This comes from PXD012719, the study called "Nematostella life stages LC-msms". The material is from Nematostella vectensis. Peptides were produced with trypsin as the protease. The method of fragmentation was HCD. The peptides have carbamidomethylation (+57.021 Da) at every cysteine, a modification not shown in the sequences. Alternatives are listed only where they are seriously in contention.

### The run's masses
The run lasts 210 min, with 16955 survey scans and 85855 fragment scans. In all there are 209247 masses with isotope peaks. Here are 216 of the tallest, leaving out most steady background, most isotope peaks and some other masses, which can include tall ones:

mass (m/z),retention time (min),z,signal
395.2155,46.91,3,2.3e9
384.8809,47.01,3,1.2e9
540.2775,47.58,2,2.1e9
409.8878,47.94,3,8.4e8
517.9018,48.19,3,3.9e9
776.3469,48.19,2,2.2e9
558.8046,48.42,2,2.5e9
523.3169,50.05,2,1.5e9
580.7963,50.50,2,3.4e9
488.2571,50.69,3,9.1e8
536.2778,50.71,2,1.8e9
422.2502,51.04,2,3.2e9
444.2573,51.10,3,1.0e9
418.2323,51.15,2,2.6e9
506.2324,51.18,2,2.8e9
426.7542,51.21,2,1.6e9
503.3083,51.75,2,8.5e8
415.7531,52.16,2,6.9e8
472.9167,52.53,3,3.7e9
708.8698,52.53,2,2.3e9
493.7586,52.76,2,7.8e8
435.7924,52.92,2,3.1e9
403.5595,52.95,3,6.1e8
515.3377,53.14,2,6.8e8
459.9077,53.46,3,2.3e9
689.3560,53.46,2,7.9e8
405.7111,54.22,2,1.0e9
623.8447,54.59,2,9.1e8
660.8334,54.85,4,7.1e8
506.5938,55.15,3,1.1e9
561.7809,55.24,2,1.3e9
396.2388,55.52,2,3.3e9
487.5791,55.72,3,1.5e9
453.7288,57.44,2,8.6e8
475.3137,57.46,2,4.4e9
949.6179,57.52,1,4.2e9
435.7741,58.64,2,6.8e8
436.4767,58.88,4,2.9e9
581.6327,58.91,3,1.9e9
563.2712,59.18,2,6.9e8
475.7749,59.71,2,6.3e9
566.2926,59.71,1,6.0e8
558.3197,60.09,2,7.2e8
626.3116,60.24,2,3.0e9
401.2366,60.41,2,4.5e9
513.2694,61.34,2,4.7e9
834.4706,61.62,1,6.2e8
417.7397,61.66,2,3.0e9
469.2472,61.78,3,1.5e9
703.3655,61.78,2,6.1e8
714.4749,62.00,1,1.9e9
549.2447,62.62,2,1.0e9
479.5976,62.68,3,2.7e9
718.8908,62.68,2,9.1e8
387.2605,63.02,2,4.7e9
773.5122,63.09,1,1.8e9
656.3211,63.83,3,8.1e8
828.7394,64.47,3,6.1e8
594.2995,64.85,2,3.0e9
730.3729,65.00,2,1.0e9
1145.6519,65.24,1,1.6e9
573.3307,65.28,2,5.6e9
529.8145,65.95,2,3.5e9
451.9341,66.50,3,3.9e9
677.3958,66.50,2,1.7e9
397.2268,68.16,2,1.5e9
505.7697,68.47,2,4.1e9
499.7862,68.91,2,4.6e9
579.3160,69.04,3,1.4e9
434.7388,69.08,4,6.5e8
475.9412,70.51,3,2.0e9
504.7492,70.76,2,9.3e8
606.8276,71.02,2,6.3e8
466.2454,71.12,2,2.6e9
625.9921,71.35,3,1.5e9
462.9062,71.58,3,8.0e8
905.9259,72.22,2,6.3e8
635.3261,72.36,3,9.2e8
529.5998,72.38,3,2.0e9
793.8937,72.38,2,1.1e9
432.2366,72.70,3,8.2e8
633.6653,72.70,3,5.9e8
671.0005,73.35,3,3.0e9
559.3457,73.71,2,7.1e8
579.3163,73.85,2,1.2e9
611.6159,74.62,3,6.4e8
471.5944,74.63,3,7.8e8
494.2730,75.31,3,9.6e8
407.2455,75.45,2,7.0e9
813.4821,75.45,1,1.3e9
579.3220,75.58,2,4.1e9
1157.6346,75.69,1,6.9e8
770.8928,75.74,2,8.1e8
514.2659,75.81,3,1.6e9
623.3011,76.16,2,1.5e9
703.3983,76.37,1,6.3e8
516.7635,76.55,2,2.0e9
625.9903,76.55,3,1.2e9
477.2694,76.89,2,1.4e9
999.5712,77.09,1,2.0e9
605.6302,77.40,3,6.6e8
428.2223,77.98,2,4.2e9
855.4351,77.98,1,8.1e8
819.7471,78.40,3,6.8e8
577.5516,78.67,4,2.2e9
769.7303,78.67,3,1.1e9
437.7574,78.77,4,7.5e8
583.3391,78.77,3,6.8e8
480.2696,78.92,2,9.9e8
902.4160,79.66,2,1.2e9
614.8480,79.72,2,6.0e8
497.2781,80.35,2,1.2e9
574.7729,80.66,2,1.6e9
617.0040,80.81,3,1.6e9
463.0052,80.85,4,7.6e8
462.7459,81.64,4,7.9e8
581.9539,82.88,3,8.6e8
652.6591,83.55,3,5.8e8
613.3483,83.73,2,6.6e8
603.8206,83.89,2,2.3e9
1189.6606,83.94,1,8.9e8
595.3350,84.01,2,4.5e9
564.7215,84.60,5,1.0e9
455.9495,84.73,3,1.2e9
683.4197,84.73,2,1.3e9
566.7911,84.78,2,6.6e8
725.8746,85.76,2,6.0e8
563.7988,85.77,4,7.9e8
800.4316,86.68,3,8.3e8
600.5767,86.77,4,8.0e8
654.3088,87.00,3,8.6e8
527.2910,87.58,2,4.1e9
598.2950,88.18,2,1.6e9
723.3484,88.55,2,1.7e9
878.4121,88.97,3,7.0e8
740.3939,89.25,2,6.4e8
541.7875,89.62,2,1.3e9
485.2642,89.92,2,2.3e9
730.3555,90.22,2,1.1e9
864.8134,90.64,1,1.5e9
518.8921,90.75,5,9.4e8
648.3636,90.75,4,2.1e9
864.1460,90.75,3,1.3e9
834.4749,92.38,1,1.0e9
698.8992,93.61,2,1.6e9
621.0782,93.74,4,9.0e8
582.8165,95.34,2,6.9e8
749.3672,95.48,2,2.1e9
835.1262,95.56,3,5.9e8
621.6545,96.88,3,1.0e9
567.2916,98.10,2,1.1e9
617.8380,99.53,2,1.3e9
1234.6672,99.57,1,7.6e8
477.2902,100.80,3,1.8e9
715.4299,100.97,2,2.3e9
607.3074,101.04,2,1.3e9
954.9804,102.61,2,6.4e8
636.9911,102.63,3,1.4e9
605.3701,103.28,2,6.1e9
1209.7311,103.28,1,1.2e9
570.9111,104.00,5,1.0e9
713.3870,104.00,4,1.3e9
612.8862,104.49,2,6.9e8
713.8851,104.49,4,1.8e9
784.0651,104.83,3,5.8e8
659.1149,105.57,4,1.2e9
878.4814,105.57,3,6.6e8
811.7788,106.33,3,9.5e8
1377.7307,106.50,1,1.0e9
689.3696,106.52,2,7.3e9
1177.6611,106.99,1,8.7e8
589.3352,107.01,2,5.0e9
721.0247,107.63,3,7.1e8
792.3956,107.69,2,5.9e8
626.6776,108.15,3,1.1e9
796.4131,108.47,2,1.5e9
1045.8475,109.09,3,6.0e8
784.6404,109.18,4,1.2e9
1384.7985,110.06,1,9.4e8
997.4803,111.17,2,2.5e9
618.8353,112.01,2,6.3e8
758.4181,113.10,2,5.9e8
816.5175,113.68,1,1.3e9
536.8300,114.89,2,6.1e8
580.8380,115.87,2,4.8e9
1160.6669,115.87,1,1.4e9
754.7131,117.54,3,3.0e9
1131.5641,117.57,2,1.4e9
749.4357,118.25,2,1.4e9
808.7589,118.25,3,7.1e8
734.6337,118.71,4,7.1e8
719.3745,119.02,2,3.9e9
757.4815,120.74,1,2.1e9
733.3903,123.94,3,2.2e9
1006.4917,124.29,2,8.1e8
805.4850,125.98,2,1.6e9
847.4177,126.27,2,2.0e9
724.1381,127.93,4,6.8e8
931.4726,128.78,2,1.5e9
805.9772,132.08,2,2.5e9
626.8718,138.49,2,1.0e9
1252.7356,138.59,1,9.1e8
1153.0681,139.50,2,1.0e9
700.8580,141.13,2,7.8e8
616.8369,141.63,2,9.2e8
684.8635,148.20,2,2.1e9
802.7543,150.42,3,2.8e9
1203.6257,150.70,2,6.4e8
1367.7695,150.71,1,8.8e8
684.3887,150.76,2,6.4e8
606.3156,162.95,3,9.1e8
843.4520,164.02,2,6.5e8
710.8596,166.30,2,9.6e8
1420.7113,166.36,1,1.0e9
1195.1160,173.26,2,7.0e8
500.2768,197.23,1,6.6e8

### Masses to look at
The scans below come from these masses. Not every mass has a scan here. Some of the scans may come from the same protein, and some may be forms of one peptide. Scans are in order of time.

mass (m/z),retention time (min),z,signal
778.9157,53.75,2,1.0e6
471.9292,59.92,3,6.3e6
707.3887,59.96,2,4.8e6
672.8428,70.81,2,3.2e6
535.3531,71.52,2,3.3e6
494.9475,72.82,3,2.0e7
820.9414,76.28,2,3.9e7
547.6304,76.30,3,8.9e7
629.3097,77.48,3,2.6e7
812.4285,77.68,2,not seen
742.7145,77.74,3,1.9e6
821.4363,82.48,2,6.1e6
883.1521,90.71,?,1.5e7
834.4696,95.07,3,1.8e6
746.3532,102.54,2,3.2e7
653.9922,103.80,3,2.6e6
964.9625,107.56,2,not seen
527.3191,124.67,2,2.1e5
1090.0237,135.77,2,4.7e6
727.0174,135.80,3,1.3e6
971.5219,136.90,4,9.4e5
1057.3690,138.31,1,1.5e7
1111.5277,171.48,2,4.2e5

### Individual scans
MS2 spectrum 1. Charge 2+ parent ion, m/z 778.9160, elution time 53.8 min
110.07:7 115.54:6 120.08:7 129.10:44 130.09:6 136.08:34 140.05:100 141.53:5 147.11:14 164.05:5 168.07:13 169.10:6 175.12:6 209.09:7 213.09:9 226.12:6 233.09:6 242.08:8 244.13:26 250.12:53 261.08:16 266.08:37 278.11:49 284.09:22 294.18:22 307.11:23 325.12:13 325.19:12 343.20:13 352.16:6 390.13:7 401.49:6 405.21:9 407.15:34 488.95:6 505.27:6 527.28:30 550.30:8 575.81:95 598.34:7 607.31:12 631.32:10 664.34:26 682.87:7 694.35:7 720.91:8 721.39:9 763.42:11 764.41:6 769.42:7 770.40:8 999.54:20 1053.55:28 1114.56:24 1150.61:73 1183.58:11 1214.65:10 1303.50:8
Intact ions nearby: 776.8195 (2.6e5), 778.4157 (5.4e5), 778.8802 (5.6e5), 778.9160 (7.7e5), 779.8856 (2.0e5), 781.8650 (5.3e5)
Peak assignments:
147.11	y1
294.18	y2
550.30	y4
763.42	y6
999.54	y8
1114.56	y9
607.31	y10²⁺
720.91	y12²⁺
244.13	b2
343.20	b3
694.35	b6
129.10	y1-H2O
130.09	y1-NH3
405.21	y3-NH3
226.12	b2-H2O
325.19	b3-H2O
769.42	prec-H2O²⁺
352.16	VDH internal
110.07	imm(H)
120.08	imm(F)
Candidate sequences: {"DKVVDHVNVQQFK isolated at M+1": "high", "DKVVDHVVNQQFK isolated at M+1": "very low"}
The order of two neighbouring residues is in doubt.

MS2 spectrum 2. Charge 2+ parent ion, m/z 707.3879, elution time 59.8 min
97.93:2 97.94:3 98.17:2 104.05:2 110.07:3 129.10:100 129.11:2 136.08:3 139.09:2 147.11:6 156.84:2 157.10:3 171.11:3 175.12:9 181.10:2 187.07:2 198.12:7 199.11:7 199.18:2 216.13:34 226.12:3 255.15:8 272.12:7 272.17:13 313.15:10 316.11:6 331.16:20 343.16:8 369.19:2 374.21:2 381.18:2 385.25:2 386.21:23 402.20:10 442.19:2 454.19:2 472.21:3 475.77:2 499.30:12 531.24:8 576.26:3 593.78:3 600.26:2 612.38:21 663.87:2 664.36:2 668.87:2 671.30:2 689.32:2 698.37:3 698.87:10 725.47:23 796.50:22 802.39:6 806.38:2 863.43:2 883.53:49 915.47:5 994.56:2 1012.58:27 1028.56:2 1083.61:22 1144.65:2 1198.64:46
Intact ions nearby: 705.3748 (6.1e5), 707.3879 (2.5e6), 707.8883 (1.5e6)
Peak assignments:
175.12	y1
272.17	y2
386.21	y3
499.30	y4
612.38	y5
725.47	y6
796.50	y7
883.53	y8
1012.58	y9
1083.61	y10
1198.64	y11
663.87	y12²⁺
216.13	b2
331.16	b3
402.20	b4
531.24	b5
802.39	b8
915.47	b9
1028.56	b10
255.15	y2-NH3
369.19	y3-NH3
994.56	y9-H2O
198.12	b2-H2O
199.11	b2-NH3
313.15	b3-H2O
600.26	b6-H2O
671.30	b7-H2O
374.21	a4
698.87	prec-NH3²⁺
187.07	DA internal
316.11	DAE internal
385.25	SALL internal
129.11	imm(R)
Candidate sequences: {"SKDAESALLINPR": "very high"}

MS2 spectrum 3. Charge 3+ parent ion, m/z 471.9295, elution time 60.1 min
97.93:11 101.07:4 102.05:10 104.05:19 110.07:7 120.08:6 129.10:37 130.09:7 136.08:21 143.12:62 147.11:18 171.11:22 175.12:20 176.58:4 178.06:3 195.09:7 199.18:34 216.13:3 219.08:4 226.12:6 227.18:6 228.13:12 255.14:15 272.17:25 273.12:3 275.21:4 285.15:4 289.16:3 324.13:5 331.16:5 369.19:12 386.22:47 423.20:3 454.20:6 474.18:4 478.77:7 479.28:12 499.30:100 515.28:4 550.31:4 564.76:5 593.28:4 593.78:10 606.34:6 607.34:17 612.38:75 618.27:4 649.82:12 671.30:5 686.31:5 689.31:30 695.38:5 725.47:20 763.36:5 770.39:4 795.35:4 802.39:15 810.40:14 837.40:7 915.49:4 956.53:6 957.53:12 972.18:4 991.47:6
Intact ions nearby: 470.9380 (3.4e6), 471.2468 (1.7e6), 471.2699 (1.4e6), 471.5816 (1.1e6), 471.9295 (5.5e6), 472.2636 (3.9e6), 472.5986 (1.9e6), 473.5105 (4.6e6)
Same neutral mass as scan 2, in a different charge state and at about the same time. Shared peaks include scan 2's b8, b9, y1, y2, y3, y4, y5 and y6.
Peak assignments:
175.12	y1
272.17	y2
386.22	y3
499.30	y4
612.38	y5
725.47	y6
216.13	b2
331.16	b3
618.27	b6
689.31	b7
802.39	b8
915.49	b9
255.14	y2-NH3
369.19	y3-NH3
671.30	b7-H2O
199.18	LL-CO internal
227.18	LL internal
228.13	IN internal
102.05	imm(E)
Candidate sequences: {"SKDAESALLINPR": "very high"}

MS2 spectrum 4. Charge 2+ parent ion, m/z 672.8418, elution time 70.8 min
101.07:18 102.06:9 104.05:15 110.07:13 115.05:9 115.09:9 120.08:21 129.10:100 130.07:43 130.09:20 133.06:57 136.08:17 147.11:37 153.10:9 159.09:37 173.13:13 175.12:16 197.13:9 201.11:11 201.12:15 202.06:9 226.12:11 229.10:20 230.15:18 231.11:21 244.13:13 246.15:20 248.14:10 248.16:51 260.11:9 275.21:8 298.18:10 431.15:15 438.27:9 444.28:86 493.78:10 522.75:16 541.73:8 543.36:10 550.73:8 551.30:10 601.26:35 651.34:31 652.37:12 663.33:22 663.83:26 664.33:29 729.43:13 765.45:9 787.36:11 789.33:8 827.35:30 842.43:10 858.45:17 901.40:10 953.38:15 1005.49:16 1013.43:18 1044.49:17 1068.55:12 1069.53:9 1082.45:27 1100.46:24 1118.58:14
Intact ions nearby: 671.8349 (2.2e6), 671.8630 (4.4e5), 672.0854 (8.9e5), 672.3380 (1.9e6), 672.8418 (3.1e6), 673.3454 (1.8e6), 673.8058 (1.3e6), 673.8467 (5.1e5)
Peak assignments:
147.11	y1
248.16	y2
444.28	y4
543.36	y5
729.43	y6
493.78	y8²⁺
551.30	y9²⁺
115.05	b1
901.40	b7
129.10	y1-H2O
130.09	y1-NH3
230.15	y2-H2O
663.83	prec-H2O²⁺
664.33	prec-NH3²⁺
298.18	PVT internal
102.06	imm(E)
159.09	imm(W)
Candidate sequences: {"[Carbamyl]-AEDKEWVPVTK": "high"}

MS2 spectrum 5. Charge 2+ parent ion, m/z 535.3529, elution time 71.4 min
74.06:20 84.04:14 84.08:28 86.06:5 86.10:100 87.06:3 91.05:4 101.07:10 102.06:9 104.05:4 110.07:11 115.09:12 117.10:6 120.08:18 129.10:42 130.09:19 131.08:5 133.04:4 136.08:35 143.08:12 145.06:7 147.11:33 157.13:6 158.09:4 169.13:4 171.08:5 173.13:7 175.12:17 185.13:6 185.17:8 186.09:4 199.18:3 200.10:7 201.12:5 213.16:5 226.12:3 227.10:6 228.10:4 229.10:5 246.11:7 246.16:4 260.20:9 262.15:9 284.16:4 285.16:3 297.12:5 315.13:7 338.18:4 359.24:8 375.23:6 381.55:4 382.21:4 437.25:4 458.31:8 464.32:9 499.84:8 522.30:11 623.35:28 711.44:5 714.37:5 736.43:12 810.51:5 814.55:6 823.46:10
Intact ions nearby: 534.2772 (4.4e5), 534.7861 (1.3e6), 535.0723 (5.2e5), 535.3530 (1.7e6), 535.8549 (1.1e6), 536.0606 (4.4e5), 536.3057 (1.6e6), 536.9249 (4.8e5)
Peak assignments:
147.11	y1
260.20	y2
814.55	y7
464.32	y8²⁺
499.84	y9²⁺
143.08	b2
711.44	b7
810.51	b8
129.10	y1-H2O
130.09	y1-NH3
115.09	a2
84.08	imm(K-NH3)
86.10	imm(L/I)
Candidate sequences: {"AALDKLVVIK": "very high"}

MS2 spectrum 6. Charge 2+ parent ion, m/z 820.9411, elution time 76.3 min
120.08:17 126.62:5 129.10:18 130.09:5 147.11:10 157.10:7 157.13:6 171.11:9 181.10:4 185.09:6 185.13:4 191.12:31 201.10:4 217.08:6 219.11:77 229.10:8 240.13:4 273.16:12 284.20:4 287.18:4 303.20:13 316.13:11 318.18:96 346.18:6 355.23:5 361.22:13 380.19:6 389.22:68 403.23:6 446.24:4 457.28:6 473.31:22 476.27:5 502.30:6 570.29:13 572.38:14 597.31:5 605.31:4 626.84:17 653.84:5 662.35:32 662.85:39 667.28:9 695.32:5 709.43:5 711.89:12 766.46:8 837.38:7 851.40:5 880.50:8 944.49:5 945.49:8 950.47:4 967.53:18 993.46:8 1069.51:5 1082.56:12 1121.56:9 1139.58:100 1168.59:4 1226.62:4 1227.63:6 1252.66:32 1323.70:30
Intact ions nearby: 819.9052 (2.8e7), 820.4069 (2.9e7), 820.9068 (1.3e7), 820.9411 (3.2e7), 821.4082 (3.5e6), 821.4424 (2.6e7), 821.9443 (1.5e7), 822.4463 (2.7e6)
Peak assignments:
147.11	y1
303.20	y3
473.31	y5
572.38	y6
709.43	y7
766.46	y8
880.50	y9
967.53	y10
1082.56	y11
1139.58	y12
570.29	y12²⁺
1252.66	y13
626.84	y13²⁺
1323.70	y14
662.35	y14²⁺
711.89	y15²⁺
219.11	b2
318.18	b3
389.22	b4
502.30	b5
1069.51	b11
129.10	y1-H2O
130.09	y1-NH3
1121.56	y12-H2O
653.84	y14-NH3²⁺
201.10	b2-H2O
191.12	a2
361.22	a4
157.10	VG internal
157.13	AI-CO internal
171.11	VA internal
185.13	AI internal
284.20	VAI internal
120.08	imm(F)
662.85	y14²⁺ iso1
Candidate sequences: {"AFVAIGDSNGHVGLGVK": "very high"}

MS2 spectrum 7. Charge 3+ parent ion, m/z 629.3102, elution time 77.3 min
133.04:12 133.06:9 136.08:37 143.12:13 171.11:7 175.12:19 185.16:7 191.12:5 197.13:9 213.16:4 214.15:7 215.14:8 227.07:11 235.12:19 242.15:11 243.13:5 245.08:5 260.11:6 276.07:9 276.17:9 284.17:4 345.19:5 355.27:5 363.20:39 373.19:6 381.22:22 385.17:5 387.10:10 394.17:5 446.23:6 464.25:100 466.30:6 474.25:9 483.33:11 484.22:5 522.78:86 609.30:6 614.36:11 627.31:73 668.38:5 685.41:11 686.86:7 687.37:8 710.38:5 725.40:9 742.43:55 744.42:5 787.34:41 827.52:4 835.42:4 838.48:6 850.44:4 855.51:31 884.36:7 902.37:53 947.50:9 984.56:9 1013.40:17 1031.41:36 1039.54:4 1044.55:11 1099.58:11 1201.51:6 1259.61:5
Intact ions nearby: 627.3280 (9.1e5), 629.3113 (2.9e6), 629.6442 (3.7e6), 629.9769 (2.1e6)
Peak assignments:
175.12	y1
276.17	y2
363.20	y3
464.25	y4
627.31	y5
787.34	y6
394.17	y6²⁺
902.37	y7
1031.41	y8
1201.51	y10
355.27	b3
483.33	b4
614.36	b5
685.41	b6
742.43	b7
855.51	b8
984.56	b9
1099.58	b10
1259.61	b11
446.23	y4-H2O
609.30	y5-H2O
385.17	y6-H2O²⁺
884.36	y7-H2O
1013.40	y8-H2O
466.30	b4-NH3
668.38	b6-NH3
725.40	b7-NH3
838.48	b8-NH3
827.52	a8
143.12	GI-CO internal
171.11	GI internal
214.15	LQ-CO internal
215.14	IE-CO internal
227.07	ED-H2O internal
242.15	LQ internal
243.13	IE internal
245.08	ED internal
260.11	QM internal
276.07	DC internal
373.19	LQM internal
133.04	imm(C(cam))
136.08	imm(Y)
Candidate sequences: {"KLLQMAGIEDCYTSTR": "very high"}

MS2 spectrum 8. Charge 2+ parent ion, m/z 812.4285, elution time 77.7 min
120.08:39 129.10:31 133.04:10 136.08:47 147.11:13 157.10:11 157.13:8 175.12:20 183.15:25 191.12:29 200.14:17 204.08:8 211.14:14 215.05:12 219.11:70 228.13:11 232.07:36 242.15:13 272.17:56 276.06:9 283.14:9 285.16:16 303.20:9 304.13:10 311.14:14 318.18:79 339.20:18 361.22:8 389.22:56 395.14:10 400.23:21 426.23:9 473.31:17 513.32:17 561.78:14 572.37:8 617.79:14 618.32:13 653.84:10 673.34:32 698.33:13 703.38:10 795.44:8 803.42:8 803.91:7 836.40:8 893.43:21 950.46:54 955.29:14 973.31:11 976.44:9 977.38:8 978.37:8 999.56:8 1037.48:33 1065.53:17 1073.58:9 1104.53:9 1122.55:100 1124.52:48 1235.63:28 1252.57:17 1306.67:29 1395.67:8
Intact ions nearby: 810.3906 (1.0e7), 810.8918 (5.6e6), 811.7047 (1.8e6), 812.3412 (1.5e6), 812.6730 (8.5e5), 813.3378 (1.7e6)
Against scan 6, this peptide measures about 17.03 Da lighter. Shared peaks include that scan's b2, b3, b4, y1, y3, y5 and y6. Shifted by that mass, divided by the ion's charge: scan 6's y11 to 1065.53, y12 to 1122.55, y12²⁺ to 561.78, y13 to 1235.63, y13²⁺ to 618.32.
Peak assignments:
147.11	y1
303.20	y3
473.31	y5
572.37	y6
1065.53	y11
1122.55	y12
561.78	y12²⁺
1235.63	y13
618.32	y13²⁺
1306.67	y14
653.84	y14²⁺
703.38	y15²⁺
219.11	b2
318.18	b3
389.22	b4
129.10	y1-H2O
1104.53	y12-H2O
191.12	a2
361.22	a4
803.42	prec-H2O²⁺
803.91	prec-NH3²⁺
157.10	VG internal
228.13	GLG internal
242.15	AIG internal
120.08	imm(F)
Candidate sequences: {"AFVAIGDSN[Ammonia-loss]GHVGLGVK": "moderate"}

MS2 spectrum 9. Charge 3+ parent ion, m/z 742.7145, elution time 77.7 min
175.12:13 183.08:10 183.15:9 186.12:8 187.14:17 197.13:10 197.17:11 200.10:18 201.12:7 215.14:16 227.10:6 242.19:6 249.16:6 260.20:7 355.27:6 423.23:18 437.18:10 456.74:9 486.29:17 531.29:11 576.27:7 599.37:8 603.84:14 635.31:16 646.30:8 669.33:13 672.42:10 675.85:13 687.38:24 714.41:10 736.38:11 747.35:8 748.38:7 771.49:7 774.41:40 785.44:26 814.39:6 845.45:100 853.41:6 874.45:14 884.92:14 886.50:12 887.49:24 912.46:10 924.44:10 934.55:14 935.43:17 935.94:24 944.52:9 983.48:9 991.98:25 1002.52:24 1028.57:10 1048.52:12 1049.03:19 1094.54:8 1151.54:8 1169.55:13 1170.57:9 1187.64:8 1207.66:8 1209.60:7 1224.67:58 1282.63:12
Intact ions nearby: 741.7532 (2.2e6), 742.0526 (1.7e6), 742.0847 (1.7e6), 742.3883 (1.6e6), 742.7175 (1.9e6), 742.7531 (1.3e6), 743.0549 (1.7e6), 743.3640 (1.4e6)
Peak assignments:
175.12	y1
635.31	y7
845.45	y9
423.23	y9²⁺
944.52	y10
687.38	y15²⁺
201.12	b2
853.41	b8
924.44	b9
1169.55	b12
1282.63	b13
736.38	y16-NH3²⁺
1151.54	b12-H2O
576.27	b12-H2O²⁺
Candidate sequences: {"VTHATLDDASTGLVPLSASGGTR": "high"}

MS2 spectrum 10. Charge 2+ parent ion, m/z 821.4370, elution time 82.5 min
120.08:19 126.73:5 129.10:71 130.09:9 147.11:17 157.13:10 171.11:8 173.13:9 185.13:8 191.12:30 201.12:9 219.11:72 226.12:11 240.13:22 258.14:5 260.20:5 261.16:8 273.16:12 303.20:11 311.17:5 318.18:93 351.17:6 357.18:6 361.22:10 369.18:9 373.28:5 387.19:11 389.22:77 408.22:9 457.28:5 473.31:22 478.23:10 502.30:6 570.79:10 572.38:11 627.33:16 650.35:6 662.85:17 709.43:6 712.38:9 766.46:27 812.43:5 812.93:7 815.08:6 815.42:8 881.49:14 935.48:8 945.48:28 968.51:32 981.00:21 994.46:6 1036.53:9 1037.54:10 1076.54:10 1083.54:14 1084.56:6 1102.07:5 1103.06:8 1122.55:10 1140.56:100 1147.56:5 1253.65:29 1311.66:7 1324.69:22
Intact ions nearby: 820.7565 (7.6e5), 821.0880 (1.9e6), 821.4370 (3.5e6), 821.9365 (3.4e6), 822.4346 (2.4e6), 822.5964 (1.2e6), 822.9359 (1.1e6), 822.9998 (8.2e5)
Relative to scan 6, this peptide measures about 0.99 Da heavier. The peaks in common include that scan's b4, b5, y1, y3, y5, y6, y7 and y8. Shifted by that mass, divided by the ion's charge: scan 6's y9 to 881.49, y10 to 968.51, y11 to 1083.54, y12 to 1140.56, y12²⁺ to 570.79.
Peak assignments:
147.11	y1
303.20	y3
473.31	y5
572.38	y6
709.43	y7
766.46	y8
881.49	y9
968.51	y10
1083.54	y11
1140.56	y12
570.79	y12²⁺
1253.65	y13
627.33	y13²⁺
1324.69	y14
662.85	y14²⁺
712.38	y15²⁺
219.11	b2
318.18	b3
389.22	b4
502.30	b5
129.10	y1-H2O
130.09	y1-NH3
1122.55	y12-H2O
191.12	a2
361.22	a4
812.43	prec-H2O²⁺
157.13	AI-CO internal
171.11	VA internal
185.13	AI internal
357.18	AIGD internal
120.08	imm(F)
812.93	prec-H2O²⁺ iso1
Candidate sequences: {"AFVAIGDSN[Deamidated]GHVGLGVK": "very high"}

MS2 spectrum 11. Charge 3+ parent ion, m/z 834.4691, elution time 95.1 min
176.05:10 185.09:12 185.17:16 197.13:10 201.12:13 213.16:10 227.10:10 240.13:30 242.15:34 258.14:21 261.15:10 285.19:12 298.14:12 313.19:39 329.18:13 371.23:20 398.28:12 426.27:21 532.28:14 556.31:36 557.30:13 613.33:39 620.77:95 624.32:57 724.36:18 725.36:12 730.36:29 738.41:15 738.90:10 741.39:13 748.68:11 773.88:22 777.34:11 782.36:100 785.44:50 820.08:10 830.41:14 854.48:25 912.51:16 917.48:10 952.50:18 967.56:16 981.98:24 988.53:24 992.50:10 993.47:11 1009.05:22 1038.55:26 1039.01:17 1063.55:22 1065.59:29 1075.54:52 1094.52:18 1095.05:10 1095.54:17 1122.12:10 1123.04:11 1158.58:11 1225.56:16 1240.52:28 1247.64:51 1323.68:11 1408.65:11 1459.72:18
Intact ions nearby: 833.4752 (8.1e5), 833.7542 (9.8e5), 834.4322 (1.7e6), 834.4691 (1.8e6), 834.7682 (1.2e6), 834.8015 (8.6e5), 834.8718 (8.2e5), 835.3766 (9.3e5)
Peak assignments:
261.15	y2
912.51	y9
952.50	y18²⁺
1009.05	y19²⁺
1065.59	y20²⁺
1122.12	y21²⁺
258.14	b3
371.23	b4
738.41	b14²⁺
240.13	b3-H2O
Candidate sequences: {"GTVIIIANHGDRIDIPAGAILENK isolated at M+1": "high"}

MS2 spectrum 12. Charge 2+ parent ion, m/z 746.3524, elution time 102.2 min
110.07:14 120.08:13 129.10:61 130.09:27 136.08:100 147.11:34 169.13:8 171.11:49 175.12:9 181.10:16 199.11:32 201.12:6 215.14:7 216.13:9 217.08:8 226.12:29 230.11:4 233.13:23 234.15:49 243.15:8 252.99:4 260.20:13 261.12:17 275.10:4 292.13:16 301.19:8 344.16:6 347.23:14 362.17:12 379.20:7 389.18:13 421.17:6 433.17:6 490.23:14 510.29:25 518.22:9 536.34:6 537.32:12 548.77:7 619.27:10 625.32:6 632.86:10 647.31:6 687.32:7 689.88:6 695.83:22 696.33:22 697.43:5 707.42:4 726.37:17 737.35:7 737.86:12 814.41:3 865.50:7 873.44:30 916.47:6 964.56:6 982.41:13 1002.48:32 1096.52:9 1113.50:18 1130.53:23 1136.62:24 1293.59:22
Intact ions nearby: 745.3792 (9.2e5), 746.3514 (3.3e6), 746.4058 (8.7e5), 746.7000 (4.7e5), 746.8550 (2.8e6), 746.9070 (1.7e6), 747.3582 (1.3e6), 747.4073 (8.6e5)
Peak assignments:
147.11	y1
234.15	y2
347.23	y3
510.29	y4
625.32	y5
726.37	y6
873.44	y7
1002.48	y8
1130.53	y9
1293.59	y10
647.31	y10²⁺
695.83	y11²⁺
199.11	b2
362.17	b3
490.23	b4
619.27	b5
982.41	b8
129.10	y1-H2O
130.09	y1-NH3
216.13	y2-H2O
1113.50	y9-NH3
687.32	y11-NH3²⁺
181.10	b2-H2O
344.16	b3-H2O
171.11	a2
737.35	prec-H2O²⁺
201.12	LS internal
217.08	TD internal
233.13	PY-CO internal
261.12	PY internal
292.13	YQ internal
389.18	PYQ internal
421.17	YQE internal
518.22	PYQE internal
120.08	imm(F)
136.08	imm(Y)
696.33	y11²⁺ iso1
Candidate sequences: {"TPYQEFTDYLSK": "very high"}

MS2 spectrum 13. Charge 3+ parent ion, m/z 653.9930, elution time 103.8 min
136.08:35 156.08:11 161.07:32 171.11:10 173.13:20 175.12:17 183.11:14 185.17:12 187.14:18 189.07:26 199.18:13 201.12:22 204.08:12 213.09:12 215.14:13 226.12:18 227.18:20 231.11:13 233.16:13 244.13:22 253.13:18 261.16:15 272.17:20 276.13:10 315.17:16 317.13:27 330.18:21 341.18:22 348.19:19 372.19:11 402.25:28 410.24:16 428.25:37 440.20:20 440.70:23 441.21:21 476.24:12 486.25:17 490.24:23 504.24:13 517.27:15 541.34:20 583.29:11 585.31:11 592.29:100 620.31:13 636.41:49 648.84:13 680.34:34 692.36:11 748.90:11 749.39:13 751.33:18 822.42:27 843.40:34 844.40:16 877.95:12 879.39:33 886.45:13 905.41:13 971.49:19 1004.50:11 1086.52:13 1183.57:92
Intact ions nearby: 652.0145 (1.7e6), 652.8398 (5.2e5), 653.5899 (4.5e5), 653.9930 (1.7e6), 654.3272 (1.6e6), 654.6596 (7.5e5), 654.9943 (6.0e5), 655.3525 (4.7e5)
Peak assignments:
175.12	y1
402.25	y3
517.27	y4
680.34	y5
843.40	y6
971.49	y7
486.25	y7²⁺
1086.52	y8
1183.57	y9
592.29	y9²⁺
748.90	y12²⁺
822.42	y13²⁺
886.45	y14²⁺
189.07	b2
317.13	b3
583.29	y9-H2O²⁺
877.95	y14-NH3²⁺
161.07	a2
173.13	LS-CO internal
183.11	LS-H2O internal
201.12	LS internal
213.09	PD internal
233.16	FL-CO internal
244.13	DK internal
261.16	FL internal
276.13	QF internal
330.18	FLS-H2O internal
341.18	PDK internal
348.19	FLS internal
504.24	PDKY internal
136.08	imm(Y)
749.39	y12²⁺ iso1
Candidate sequences: {"GMQFLSIPDKYYDNLR": "very high"}

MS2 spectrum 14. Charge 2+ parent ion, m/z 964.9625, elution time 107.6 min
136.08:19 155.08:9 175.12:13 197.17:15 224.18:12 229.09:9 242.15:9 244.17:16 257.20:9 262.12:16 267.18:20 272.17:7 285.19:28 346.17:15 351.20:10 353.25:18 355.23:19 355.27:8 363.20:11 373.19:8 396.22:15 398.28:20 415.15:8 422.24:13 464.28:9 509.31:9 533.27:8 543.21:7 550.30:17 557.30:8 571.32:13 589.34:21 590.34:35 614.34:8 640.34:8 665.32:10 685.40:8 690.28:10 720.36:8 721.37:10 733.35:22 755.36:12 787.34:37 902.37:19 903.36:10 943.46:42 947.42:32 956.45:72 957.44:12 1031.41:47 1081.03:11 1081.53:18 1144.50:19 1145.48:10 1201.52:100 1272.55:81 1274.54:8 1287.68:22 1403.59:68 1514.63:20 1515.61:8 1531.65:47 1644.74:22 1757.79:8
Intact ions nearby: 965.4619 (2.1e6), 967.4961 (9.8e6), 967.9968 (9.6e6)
Relative to scan 7, this peptide measures about 43.00 Da heavier. The peaks in common include that scan's y1, y3, y6, y7, y8 and y10. Shifted by that mass: that scan's b3 to 398.28.
Peak assignments:
175.12	y1
363.20	y3
787.34	y6
902.37	y7
1031.41	y8
1144.50	y9
1201.52	y10
1272.55	y11
1403.59	y12
1531.65	y13
1644.74	y14
285.19	b2
398.28	b3
733.35	b12²⁺
346.17	y3-NH3
1514.63	y13-NH3
267.18	b2-H2O
509.31	b4-NH3
640.34	b5-NH3
257.20	a2
956.45	prec-NH3²⁺
242.15	LQ internal
136.08	imm(Y)
Candidate sequences: {"[Carbamyl]-KLLQMAGIEDCYTSTR": "high"}

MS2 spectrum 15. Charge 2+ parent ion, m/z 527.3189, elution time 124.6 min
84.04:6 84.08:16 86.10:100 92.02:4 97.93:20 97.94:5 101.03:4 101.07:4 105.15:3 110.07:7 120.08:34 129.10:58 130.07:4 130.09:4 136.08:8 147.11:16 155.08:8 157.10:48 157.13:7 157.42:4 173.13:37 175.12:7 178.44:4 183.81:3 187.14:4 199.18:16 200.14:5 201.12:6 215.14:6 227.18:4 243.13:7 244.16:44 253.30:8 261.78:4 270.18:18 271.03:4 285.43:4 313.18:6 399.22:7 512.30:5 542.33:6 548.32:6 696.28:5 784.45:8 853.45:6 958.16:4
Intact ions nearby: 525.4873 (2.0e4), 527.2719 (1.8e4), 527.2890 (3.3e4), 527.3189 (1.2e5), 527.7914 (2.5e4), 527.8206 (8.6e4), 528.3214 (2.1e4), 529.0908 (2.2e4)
Peak assignments:
147.11	y1
244.16	y2
542.33	y5
784.45	y7
157.10	b1
270.18	b2
399.22	b3
512.30	b4
130.09	y1-NH3
129.10	a1
215.14	LE-CO internal
243.13	LE internal
313.18	IAQ internal
84.04	imm(E-H2O)
84.08	imm(K-NH3)
86.10	imm(L/I)
101.07	imm(Q)
Candidate sequences: {"[Carbamyl]-LLEIAQVPK": "high"}

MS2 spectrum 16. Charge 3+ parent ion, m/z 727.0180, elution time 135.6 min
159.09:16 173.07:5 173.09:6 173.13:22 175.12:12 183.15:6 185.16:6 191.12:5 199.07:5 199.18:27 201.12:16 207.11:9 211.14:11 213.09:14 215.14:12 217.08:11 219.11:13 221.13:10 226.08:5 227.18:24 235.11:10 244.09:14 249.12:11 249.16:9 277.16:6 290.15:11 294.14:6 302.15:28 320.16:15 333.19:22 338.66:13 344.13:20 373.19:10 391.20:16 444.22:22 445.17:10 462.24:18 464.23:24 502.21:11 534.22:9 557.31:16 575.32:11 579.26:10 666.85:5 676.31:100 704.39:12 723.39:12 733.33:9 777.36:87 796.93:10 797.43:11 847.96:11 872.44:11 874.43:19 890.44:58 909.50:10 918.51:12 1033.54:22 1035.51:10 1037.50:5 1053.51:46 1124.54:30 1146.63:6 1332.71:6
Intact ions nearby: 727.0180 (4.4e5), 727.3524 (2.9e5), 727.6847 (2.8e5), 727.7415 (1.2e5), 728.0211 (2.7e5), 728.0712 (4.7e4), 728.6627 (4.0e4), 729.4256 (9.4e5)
Peak assignments:
333.19	y2
464.23	y3
579.26	y4
676.31	y5
338.66	y5²⁺
777.36	y6
890.44	y7
1053.51	y8
1124.54	y9
173.09	b2
320.16	b3
391.20	b4
462.24	b5
575.32	b6
872.44	y7-H2O
1035.51	y8-H2O
302.15	b3-H2O
373.19	b4-H2O
444.22	b5-H2O
557.31	b6-H2O
874.43	b9-H2O
1037.50	b10-H2O
173.13	IS-CO internal
191.12	FA-CO internal
199.07	SE-H2O internal
201.12	IS internal
207.11	YA-CO internal
213.09	PD internal
215.14	LT internal
217.08	SE internal
219.11	FA internal
221.13	TF-CO internal
235.11	YA internal
249.12	TF internal
249.16	YL-CO internal
277.16	YL internal
290.15	FAA internal
344.13	PDM internal
445.17	TPDM internal
159.09	imm(W)
Candidate sequences: {"ATFAAISETYAYLTPDMWK": "very high"}

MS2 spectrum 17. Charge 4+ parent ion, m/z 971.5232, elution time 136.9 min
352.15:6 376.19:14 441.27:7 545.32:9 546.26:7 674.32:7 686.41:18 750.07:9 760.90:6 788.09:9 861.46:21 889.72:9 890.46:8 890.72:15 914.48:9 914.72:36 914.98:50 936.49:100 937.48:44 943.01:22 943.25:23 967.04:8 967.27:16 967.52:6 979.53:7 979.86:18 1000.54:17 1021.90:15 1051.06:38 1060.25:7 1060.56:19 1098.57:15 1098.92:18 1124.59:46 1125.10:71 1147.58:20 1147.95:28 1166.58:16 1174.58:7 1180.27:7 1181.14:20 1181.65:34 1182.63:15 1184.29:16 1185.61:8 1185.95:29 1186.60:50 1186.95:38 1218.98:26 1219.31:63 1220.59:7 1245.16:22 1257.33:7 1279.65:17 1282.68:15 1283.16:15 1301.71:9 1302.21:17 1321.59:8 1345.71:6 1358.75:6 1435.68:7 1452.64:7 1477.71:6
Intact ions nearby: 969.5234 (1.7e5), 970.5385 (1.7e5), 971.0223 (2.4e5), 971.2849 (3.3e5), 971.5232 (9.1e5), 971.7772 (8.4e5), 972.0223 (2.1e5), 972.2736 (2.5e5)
Peak assignments:
686.41	y11²⁺
936.49	y15²⁺
1000.54	y16²⁺
1051.06	y17²⁺
1124.59	y18²⁺
750.07	y18³⁺
1181.14	y19²⁺
1245.16	y20²⁺
1301.71	y21²⁺
1021.90	y25³⁺
1060.25	y26³⁺
1098.57	y27³⁺
1185.95	y29³⁺
889.72	y29⁴⁺
1218.98	y30³⁺
914.48	y30⁴⁺
441.27	b4
1166.58	b10
1279.65	b11
760.90	b13²⁺
1125.10	b19-H2O²⁺
914.72	y30⁴⁺ iso1
914.98	y30⁴⁺ iso2
1181.65	y19²⁺ iso1
1219.31	y30³⁺ iso1
1302.21	y21²⁺ iso1
Candidate sequences: {"ILVDFDDKGYLLQIFTKPCQDRPTLFLEVIQR isolated at M+2": "high"}

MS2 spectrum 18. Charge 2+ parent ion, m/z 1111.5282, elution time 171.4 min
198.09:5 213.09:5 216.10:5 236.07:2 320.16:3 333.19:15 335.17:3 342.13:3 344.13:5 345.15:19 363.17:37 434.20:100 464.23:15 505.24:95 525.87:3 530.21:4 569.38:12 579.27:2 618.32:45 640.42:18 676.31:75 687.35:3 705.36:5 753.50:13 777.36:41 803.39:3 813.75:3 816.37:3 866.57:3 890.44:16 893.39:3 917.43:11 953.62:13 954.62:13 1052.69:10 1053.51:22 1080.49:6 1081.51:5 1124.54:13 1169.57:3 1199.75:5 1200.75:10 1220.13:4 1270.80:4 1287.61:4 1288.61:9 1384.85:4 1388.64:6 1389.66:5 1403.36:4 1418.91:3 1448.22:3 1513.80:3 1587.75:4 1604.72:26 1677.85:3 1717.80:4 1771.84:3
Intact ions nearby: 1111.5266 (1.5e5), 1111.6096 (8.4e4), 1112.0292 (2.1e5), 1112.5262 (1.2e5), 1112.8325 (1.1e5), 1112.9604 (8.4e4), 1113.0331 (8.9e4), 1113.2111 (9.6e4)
Compared with scan 16, this peptide measures about 43.01 Da heavier. The peaks in common include that scan's y2, y3, y4, y5, y6, y7, y8 and y9. Moved by the same mass: scan 16's b2 to 216.10, b3 to 363.17, b4 to 434.20, b5 to 505.24, b6 to 618.32.
Peak assignments:
333.19	y2
464.23	y3
579.27	y4
676.31	y5
777.36	y6
890.44	y7
1053.51	y8
1124.54	y9
1287.61	y10
1604.72	y13
1717.80	y14
216.10	b2
363.17	b3
434.20	b4
505.24	b5
618.32	b6
705.36	b7
198.09	b2-H2O
345.15	b3-H2O
917.43	b9-H2O
1080.49	b10-H2O
335.17	a3
213.09	PD internal
344.13	PDM internal
530.21	PDMW internal
Candidate sequences: {"[Carbamyl]-ATFAAISETYAYLTPDMWK": "high"}

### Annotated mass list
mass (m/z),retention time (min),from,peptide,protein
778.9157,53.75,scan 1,DKVVDHVNVQQFK isolated at M+1,UTP--glucose-1-phosphate uridylyltransferase (A7RIW3)
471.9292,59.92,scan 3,SKDAESALLINPR,C2 domain-containing protein (A7T7Y4)
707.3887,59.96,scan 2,SKDAESALLINPR,C2 domain-containing protein (A7T7Y4)
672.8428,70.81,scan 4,[Carbamyl]-AEDKEWVPVTK,Small ribosomal subunit protein uS5 (A7RJJ7)
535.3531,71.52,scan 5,AALDKLVVIK,UTP--glucose-1-phosphate uridylyltransferase (A7RIW3)
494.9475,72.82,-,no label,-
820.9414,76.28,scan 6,AFVAIGDSNGHVGLGVK,Small ribosomal subunit protein uS5 (A7RJJ7)
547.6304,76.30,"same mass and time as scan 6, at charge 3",AFVAIGDSNGHVGLGVK,Small ribosomal subunit protein uS5 (A7RJJ7)
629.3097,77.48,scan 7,KLLQMAGIEDCYTSTR,Small ribosomal subunit protein uS5 (A7RJJ7)
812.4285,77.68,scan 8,AFVAIGDSN[Ammonia-loss]GHVGLGVK (uncertain),"Small ribosomal subunit protein uS5 (A7RJJ7), if the peptide is right"
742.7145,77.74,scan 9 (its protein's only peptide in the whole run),VTHATLDDASTGLVPLSASGGTR,RAVE complex protein Rav1 C-terminal domain-containing protein (A7S1Y0) (rests on one peptide)
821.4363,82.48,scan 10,AFVAIGDSN[Deamidated]GHVGLGVK,Small ribosomal subunit protein uS5 (A7RJJ7)
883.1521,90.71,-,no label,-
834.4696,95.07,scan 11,GTVIIIANHGDRIDIPAGAILENK isolated at M+1,UTP--glucose-1-phosphate uridylyltransferase (A7RIW3)
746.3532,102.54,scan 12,TPYQEFTDYLSK,Small ribosomal subunit protein uS5 (A7RJJ7)
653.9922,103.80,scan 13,GMQFLSIPDKYYDNLR,HNF-HNF class homeobox protein (Q0ZRG4)
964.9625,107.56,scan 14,[Carbamyl]-KLLQMAGIEDCYTSTR,Small ribosomal subunit protein uS5 (A7RJJ7)
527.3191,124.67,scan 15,[Carbamyl]-LLEIAQVPK,UTP--glucose-1-phosphate uridylyltransferase (A7RIW3)
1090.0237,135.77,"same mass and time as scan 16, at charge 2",ATFAAISETYAYLTPDMWK,Small ribosomal subunit protein uS5 (A7RJJ7)
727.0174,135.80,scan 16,ATFAAISETYAYLTPDMWK,Small ribosomal subunit protein uS5 (A7RJJ7)
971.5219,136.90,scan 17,ILVDFDDKGYLLQIFTKPCQDRPTLFLEVIQR isolated at M+2,HNF-HNF class homeobox protein (Q0ZRG4)
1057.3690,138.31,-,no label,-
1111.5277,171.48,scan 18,[Carbamyl]-ATFAAISETYAYLTPDMWK,Small ribosomal subunit protein uS5 (A7RJJ7)

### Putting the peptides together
- Scans 1, 5, 11 and 15: 4 peptides of UTP--glucose-1-phosphate uridylyltransferase (NEMVEDRAFT_v1g178554, A7RIW3). These scans cover residues 5-17, 98-107, 296-304 and 466-489 of its 500 residues.
- Scans 4, 6, 7, 10, 12, 14, 16 and 18: 5 peptides of Small ribosomal subunit protein uS5 (NEMVEDRAFT_v1g178799, A7RJJ7). These scans cover residues 39-49, 110-126, 196-211, 223-241 and 248-259 of its 288 residues. Scan 8 may belong here too.
- Scans 13 and 17: 2 peptides of HNF-HNF class homeobox protein (Q0ZRG4). These scans cover residues 777-792 and 814-845 of its 873 residues.